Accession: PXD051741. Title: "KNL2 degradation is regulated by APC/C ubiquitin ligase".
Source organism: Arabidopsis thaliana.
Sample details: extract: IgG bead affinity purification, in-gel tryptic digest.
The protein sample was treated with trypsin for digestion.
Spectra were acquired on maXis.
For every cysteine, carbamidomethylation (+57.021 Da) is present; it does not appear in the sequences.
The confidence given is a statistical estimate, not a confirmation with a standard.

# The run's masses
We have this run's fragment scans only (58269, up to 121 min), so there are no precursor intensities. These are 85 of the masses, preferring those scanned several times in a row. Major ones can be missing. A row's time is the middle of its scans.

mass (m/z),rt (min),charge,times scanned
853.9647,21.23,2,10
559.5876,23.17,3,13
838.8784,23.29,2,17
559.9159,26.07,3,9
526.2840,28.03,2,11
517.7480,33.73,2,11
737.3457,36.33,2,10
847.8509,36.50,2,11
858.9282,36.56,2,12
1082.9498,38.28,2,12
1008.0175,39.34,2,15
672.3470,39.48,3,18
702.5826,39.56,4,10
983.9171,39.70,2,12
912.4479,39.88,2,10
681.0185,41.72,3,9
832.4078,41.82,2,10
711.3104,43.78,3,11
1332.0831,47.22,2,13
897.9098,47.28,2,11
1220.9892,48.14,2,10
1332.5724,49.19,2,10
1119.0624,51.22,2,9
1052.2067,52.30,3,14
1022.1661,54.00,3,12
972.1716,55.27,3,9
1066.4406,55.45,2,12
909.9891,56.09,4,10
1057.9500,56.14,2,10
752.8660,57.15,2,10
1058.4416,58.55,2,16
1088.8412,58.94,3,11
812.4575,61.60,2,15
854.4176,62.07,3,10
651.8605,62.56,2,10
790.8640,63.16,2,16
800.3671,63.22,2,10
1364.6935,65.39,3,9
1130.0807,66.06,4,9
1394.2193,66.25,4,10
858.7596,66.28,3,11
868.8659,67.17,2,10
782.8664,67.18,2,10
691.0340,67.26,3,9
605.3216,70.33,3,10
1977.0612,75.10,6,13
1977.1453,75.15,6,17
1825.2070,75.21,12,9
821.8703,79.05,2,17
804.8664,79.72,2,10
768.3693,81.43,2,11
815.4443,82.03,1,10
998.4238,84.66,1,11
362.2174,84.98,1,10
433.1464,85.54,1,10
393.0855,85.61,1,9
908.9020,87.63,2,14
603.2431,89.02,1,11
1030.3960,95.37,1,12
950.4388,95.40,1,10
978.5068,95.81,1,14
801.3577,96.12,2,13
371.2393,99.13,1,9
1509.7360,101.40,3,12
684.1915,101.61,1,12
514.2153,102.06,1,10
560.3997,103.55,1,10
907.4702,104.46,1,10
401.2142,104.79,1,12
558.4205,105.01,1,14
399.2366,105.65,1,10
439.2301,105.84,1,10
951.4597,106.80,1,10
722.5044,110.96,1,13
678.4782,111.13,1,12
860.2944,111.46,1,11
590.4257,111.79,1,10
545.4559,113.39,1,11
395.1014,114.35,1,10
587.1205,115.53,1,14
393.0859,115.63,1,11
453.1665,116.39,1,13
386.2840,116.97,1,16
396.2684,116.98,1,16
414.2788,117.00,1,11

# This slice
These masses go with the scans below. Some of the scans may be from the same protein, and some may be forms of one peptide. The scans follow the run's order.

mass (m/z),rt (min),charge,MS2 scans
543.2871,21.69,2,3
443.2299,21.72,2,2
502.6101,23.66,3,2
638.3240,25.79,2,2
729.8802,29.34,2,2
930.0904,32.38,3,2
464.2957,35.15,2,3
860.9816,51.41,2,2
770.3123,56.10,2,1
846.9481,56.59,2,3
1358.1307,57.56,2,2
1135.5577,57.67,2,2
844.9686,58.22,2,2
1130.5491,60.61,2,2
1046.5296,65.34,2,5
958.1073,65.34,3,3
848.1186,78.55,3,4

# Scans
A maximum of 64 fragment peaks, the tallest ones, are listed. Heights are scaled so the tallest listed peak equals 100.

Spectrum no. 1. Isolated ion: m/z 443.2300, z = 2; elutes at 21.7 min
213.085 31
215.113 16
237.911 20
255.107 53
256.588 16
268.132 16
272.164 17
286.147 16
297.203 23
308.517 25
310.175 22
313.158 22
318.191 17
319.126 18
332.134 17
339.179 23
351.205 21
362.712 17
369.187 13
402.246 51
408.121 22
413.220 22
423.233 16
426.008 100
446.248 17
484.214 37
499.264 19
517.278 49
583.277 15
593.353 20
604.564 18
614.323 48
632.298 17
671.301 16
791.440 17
Best match: DRPDVAGR 0.98
What each peak is: 215.113 [y2-NH3], 255.107 [b2-NH3], 286.147 [y3-NH3], 369.187 [b3], 402.246 [y4], 484.214 [b4], 499.264 [y5-H2O], 517.278 [y5], 583.277 [b5], 614.323 [y6]

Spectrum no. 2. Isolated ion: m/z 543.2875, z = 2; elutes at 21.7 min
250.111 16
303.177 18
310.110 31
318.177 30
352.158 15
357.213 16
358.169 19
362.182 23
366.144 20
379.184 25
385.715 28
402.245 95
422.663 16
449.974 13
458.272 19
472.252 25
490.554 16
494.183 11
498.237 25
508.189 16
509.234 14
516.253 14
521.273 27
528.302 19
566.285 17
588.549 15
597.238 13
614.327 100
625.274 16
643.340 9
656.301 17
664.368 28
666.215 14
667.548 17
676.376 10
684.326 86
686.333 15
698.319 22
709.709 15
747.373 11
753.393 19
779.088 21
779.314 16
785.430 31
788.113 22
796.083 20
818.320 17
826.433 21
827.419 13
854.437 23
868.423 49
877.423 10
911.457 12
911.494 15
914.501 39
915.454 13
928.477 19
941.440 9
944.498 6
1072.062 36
Against scan 1, this peptide measures about 200.12 Da heavier. Recurring here: that scan's y4 and y6. Moved by the same mass: that scan's b4 to 684.326 (b6 here).
Best match: TVDRPDVAGR 0.99
What each peak is: 303.177 [y3], 385.715 [y7++], 402.245 [y4], 472.252 [b4], 614.327 [y6], 684.326 [b6], 753.393 [y7-NH3], 854.437 [b8], 868.423 [y8-NH3], 911.457 [b9]

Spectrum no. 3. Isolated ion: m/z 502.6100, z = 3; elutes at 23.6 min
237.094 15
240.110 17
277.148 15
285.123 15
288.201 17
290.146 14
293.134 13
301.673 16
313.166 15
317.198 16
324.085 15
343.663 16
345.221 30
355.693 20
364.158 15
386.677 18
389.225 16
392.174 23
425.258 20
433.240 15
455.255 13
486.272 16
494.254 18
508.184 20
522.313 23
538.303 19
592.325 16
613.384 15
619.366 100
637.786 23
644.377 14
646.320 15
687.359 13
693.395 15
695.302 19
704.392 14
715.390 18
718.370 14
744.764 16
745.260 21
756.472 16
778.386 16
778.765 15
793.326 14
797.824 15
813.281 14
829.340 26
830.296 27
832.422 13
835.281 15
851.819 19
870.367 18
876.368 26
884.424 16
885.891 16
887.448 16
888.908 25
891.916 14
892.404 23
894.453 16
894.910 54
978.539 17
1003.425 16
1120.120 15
Best match: SQSKPPYVPPHLR 0.99
What each peak is: 285.123 [b3-H2O], 288.201 [y2], 301.673 [y5-NH3++], 313.166 [b6++], 425.258 [y3], 522.313 [y4], 538.303 [y9++], 619.366 [y5], 887.448 [b8], 978.539 [y8]

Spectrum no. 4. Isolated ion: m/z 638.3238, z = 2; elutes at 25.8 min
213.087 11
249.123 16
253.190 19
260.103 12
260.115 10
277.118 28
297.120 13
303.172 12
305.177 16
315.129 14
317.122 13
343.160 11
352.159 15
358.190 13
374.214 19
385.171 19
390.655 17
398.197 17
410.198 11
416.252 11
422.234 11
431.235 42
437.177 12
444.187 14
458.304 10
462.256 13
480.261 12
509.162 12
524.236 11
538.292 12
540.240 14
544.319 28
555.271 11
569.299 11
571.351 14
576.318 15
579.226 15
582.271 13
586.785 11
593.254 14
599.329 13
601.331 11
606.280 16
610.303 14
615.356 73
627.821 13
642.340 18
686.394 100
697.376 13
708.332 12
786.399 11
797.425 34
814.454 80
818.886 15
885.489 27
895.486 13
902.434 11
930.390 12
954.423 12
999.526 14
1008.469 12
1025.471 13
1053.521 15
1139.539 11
Best match: FENAQAAIGAQR 0.99
What each peak is: 249.123 [a2], 277.118 [b2], 297.120 [internal-ENA-H2O], 315.129 [internal-ENA], 374.214 [y3], 431.235 [y4], 444.187 [b4-H2O], 544.319 [y5], 615.356 [y6], 686.394 [y7], 797.425 [y8-NH3], 814.454 [y8], 885.489 [y9], 902.434 [b9], 999.526 [y10]

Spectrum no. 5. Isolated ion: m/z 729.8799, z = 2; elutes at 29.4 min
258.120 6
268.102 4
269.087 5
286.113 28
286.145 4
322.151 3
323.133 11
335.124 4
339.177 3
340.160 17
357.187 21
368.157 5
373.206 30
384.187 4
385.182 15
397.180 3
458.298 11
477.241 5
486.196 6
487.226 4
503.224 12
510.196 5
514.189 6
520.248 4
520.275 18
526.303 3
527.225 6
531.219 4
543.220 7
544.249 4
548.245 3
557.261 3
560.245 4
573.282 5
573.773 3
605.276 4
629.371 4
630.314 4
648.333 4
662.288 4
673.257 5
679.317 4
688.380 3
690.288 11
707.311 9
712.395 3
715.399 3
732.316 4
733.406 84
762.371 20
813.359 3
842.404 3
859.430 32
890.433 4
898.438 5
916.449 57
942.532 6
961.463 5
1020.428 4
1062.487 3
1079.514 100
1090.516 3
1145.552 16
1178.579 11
Best match: SLLPSAQPSTSTNR 0.75; alternatively something unlisted 0.25
What each peak is: 477.241 [y4], 573.282 [y11++], 762.371 [y7], 890.433 [y8], 961.463 [y9], 1145.552 [y11]

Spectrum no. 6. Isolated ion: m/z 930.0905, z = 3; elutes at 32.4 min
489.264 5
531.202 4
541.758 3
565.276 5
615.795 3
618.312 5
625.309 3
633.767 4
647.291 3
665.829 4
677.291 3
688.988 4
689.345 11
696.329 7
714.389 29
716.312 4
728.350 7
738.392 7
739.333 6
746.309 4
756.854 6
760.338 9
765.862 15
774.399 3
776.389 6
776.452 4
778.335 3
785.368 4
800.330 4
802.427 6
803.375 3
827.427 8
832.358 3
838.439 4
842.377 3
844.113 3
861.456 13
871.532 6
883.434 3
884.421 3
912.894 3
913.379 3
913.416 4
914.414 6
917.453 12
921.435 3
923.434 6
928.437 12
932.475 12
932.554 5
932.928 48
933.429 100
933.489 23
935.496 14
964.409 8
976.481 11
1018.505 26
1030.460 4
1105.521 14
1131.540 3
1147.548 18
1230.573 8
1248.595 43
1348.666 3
Best match: SSSTSKPSVTQSDNNYEDFPNSQIR 0.60; alternatively something unlisted 0.40
What each peak is: 714.389 [y6], 842.377 [b16++], 861.456 [y7], 964.409 [b18++], 976.481 [y8], 1105.521 [y9]

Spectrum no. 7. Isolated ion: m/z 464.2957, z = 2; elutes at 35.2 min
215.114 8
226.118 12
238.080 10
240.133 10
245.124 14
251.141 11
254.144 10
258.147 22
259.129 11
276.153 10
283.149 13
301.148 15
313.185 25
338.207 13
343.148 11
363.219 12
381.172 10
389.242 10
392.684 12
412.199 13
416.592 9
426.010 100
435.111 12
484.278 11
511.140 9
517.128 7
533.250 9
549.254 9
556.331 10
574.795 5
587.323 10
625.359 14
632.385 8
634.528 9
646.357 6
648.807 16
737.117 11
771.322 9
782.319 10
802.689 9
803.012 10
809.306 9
Best match: LAQLLIEK 0.30; alternatively something unlisted 0.70
What each peak is: 258.147 [y2-H2O], 259.129 [y2-NH3], 276.153 [y2], 313.185 [b3], 389.242 [y3]

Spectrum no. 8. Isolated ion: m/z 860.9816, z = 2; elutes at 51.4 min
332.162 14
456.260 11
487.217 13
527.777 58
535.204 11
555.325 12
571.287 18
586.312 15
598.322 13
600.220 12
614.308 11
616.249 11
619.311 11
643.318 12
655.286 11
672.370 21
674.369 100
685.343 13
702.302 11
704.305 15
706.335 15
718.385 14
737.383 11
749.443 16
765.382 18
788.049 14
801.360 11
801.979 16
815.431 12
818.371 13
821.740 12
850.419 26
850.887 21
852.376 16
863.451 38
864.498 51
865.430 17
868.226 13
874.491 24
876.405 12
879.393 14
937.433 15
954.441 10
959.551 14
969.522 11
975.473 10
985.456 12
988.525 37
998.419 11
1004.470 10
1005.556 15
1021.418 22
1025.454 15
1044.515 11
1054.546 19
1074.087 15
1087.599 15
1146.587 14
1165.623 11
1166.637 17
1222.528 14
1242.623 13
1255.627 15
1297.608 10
Best match: EISILSTIDHPNIIR 0.60; alternatively something unlisted 0.40
What each peak is: 749.443 [y6], 959.551 [y8-H2O], 1165.623 [y10]

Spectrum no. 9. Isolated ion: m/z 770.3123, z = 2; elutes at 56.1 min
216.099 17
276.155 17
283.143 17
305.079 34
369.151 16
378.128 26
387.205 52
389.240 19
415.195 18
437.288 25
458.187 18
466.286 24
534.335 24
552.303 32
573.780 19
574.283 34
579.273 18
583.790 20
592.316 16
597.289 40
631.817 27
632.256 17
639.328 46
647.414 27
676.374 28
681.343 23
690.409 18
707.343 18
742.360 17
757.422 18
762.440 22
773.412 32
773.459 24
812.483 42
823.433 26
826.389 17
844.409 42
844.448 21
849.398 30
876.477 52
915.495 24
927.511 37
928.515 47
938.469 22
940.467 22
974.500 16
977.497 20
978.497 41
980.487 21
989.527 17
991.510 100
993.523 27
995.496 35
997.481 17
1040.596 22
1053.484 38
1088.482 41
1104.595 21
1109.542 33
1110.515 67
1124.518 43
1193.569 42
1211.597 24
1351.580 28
Best match: [Acetyl]-M[Oxidation]DFDEYEYLEK 0.90
What each peak is: 276.155 [y2], 305.079 [b2], 389.240 [y3], 552.303 [y4], 681.343 [y5], 826.389 [y6-H2O], 844.409 [y6], 1088.482 [y8]

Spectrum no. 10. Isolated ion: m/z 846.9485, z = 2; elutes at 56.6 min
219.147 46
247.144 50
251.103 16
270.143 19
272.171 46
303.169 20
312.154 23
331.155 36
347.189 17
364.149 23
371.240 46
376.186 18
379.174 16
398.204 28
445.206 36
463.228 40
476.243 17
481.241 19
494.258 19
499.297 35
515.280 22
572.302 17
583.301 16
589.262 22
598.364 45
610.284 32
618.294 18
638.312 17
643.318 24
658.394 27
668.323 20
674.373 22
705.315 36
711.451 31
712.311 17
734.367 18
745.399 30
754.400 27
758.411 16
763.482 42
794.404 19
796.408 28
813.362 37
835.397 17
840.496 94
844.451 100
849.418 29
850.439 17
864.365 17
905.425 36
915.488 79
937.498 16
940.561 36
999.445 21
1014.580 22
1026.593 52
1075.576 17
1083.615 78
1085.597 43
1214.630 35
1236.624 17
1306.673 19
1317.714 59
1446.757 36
Best match: VFESFGSVELVQVPR 0.99
What each peak is: 219.147 [a2], 247.144 [b2], 272.171 [y2], 364.149 [internal-FES], 371.240 [y3], 376.186 [b3], 445.206 [b4-H2O], 499.297 [y4], 598.364 [y5], 610.284 [b5], 711.451 [y6], 835.397 [b8-H2O], 840.496 [y7], 1026.593 [y9], 1083.615 [y10], 1317.714 [y12], 1446.757 [y13]

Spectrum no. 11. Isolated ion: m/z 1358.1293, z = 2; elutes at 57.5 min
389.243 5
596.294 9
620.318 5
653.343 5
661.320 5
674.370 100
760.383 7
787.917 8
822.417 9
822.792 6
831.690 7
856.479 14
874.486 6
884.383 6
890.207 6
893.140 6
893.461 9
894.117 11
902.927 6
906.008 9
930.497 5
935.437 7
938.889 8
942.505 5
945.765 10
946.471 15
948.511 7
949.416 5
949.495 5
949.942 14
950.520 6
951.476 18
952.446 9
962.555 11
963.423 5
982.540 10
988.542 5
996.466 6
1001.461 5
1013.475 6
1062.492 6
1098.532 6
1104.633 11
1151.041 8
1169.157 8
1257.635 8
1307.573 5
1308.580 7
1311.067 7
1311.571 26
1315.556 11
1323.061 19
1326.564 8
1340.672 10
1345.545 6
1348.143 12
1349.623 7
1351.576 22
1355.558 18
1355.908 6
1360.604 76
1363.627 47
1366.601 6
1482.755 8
Best match: VAEEVIFGDENVTTGASNDFMQVSR 0.60; alternatively something unlisted 0.40
What each peak is: 620.318 [y5], 996.466 [y8], 1308.580 [y24++], 1349.623 [precursor-NH3++]

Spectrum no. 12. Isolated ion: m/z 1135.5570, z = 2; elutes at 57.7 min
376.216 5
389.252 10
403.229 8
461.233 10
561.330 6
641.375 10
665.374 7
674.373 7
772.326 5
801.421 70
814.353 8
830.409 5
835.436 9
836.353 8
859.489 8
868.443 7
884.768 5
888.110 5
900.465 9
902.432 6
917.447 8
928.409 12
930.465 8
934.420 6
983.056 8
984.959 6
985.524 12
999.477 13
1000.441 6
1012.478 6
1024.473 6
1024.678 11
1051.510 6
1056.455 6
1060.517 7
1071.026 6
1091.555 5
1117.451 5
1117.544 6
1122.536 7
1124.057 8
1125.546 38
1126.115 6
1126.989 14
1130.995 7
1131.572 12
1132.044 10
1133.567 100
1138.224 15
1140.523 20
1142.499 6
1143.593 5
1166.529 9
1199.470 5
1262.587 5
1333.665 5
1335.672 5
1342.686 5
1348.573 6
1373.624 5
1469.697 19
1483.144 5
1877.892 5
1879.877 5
Best match: PLAELM[Oxidation]QEANQEVPEWLTR 0.50; alternatively something unlisted 0.50
What each peak is: 389.252 [y3], 801.421 [y6], 930.465 [y15++], 999.477 [b9], 1342.686 [y11], 1469.697 [b13]

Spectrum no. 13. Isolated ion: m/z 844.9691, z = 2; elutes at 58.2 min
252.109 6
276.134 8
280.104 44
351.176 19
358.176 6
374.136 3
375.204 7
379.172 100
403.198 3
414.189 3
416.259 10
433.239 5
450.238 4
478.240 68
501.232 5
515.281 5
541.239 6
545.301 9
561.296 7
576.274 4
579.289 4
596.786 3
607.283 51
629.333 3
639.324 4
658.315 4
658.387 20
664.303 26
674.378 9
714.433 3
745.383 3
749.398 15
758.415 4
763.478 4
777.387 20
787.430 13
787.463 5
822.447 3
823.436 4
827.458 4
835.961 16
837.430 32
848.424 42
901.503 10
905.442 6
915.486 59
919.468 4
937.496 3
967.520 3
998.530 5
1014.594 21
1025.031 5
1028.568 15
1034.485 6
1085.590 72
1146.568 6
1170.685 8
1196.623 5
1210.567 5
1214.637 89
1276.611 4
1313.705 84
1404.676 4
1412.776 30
Best match: QFVGSGVLNLLQSQAK 0.90
What each peak is: 276.134 [b2], 358.176 [b3-NH3], 375.204 [b3], 433.239 [y4], 561.296 [y5], 576.274 [b6], 658.315 [b7-NH3], 674.378 [y6], 787.463 [y7], 835.961 [precursor-H2O++], 901.503 [y8], 998.530 [b10-NH3], 1014.594 [y9], 1170.685 [y11]

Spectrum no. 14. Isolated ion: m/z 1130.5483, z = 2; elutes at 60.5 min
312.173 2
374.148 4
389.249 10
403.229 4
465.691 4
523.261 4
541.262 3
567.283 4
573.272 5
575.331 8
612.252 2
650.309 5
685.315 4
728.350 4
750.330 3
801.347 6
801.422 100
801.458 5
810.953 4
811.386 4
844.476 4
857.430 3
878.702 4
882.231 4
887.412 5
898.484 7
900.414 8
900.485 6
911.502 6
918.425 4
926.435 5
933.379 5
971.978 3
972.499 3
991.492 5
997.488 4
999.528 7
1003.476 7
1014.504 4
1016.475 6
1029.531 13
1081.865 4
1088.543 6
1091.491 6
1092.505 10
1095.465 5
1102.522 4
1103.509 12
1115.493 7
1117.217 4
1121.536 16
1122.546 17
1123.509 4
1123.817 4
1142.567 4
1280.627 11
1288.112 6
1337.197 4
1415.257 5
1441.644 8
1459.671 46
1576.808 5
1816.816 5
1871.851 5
Best match: SLAELM[Oxidation]QEANQEVPEWLTR 0.90
What each peak is: 389.249 [y3], 575.331 [y4], 801.422 [y6], 900.414 [b8-H2O], 900.485 [y7], 918.425 [b8], 1029.531 [y8], 1103.509 [b10], 1121.536 [precursor-H2O++], 1441.644 [b13-H2O], 1459.671 [b13], 1871.851 [b16]

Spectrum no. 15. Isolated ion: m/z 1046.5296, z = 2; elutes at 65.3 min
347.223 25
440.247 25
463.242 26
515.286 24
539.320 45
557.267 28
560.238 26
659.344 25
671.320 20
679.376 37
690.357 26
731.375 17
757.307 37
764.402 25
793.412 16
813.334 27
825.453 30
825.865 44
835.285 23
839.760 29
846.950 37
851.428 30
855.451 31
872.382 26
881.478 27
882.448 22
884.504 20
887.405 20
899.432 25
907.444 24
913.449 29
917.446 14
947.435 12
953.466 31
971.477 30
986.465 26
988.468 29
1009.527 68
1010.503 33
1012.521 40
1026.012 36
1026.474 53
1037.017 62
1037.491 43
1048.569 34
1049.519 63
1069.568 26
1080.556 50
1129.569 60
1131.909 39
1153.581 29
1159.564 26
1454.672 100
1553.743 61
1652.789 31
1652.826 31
Best match: VSGPVVVADGMAGAAMYELVR 0.90
What each peak is: 440.247 [b5], 539.320 [b6], 679.376 [y5], 881.478 [b10], 953.466 [y19++], 988.468 [y20-NH3++], 1009.527 [y9], 1012.521 [b11], 1080.556 [y10], 1454.672 [y14], 1553.743 [y15], 1652.826 [y16]

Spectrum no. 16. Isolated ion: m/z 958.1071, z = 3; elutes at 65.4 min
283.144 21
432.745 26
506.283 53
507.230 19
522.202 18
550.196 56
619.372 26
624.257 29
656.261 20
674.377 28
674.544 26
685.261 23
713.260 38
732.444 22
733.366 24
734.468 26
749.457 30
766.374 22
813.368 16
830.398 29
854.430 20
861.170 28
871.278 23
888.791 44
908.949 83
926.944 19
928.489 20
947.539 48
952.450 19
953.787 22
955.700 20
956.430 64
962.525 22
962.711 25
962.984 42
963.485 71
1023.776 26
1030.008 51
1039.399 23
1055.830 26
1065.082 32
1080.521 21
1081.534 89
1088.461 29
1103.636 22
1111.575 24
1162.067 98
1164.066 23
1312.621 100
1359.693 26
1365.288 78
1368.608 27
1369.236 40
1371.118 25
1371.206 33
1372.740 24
Best match: TM[Oxidation]DWYTQNPEWWGDVSGALLPHPR 0.90
What each peak is: 506.283 [y4], 522.202 [a4], 550.196 [b4], 619.372 [y5], 685.261 [a5], 713.260 [b5], 732.444 [y6], 908.949 [y16++], 947.539 [y9], 1030.008 [y18++], 1080.521 [y19++], 1162.067 [y20++], 1312.621 [y22++]

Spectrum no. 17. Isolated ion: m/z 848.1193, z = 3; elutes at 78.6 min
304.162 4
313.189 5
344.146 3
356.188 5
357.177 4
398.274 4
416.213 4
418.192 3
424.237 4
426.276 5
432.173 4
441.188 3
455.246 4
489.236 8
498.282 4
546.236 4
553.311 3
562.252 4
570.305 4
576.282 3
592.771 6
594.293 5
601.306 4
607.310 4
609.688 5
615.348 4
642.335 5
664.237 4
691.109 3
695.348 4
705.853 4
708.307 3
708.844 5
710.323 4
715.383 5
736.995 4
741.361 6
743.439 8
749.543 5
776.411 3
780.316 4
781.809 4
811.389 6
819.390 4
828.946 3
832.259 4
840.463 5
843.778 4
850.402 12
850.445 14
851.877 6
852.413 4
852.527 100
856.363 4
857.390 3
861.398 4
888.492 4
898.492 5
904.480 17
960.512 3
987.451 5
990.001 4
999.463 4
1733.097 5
Best match: VVNIPNSMTVLDELLPISIEM[Oxidation]AK 0.60; alternatively something unlisted 0.40
What each peak is: 304.162 [y5++], 313.189 [b3], 426.276 [b4], 607.310 [y5], 904.480 [y8]

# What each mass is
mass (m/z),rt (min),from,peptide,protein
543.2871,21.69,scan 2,TVDRPDVAGR,FTSH5 (or a close relative)
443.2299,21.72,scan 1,DRPDVAGR,FTSH5 (or a close relative)
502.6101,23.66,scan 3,SQSKPPYVPPHLR,RH11
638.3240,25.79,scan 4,FENAQAAIGAQR,"Splicing factor, CC1-like protein (F4ILE1)"
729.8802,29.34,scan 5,SLLPSAQPSTSTNR (uncertain),"ATG1A, if the peptide is right"
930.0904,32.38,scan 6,SSSTSKPSVTQSDNNYEDFPNSQIR (uncertain),"LTA3, if the peptide is right"
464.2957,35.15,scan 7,LAQLLIEK (only a guess),"FTSH5 (or a close relative), if the peptide is right"
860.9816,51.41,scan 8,EISILSTIDHPNIIR (uncertain),"ATG1A, if the peptide is right"
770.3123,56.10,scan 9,[Acetyl]-M[Oxidation]DFDEYEYLEK,"Splicing factor, CC1-like protein (F4ILE1)"
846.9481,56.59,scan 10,VFESFGSVELVQVPR,"Splicing factor, CC1-like protein (F4ILE1)"
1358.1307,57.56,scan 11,VAEEVIFGDENVTTGASNDFMQVSR (uncertain),"FTSH5 (or a close relative), if the peptide is right"
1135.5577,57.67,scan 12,PLAELM[Oxidation]QEANQEVPEWLTR (uncertain),-
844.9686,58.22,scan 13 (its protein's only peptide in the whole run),QFVGSGVLNLLQSQAK,GCP2 (rests on one peptide)
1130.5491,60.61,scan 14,SLAELM[Oxidation]QEANQEVPEWLTR,RH11
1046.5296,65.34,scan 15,VSGPVVVADGMAGAAMYELVR,VHA-A
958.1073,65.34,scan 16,TM[Oxidation]DWYTQNPEWWGDVSGALLPHPR,RHM1 (or a close relative)
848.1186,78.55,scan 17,VVNIPNSMTVLDELLPISIEM[Oxidation]AK (uncertain),"RHM1, if the peptide is right"

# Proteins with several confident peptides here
- Scans 1 and 2: 2 peptides of ATP-dependent zinc metalloprotease FTSH 5, chloroplastic (FTSH5, Q9FH02). These scans cover residues 416-425 of its 704 residues. Each could also come from a close relative. Scans 7 and 11 may belong here too.
- Scans 3 and 14: 2 peptides of DEAD-box ATP-dependent RNA helicase 11 (RH11, Q8LA13). These scans cover residues 16-28 and 522-540 of its 612 residues.
- Scans 4, 9 and 10: 3 peptides of Splicing factor, CC1-like protein (At2g16940, F4ILE1). These scans cover residues 1-11, 353-367 and 567-578 of its 610 residues.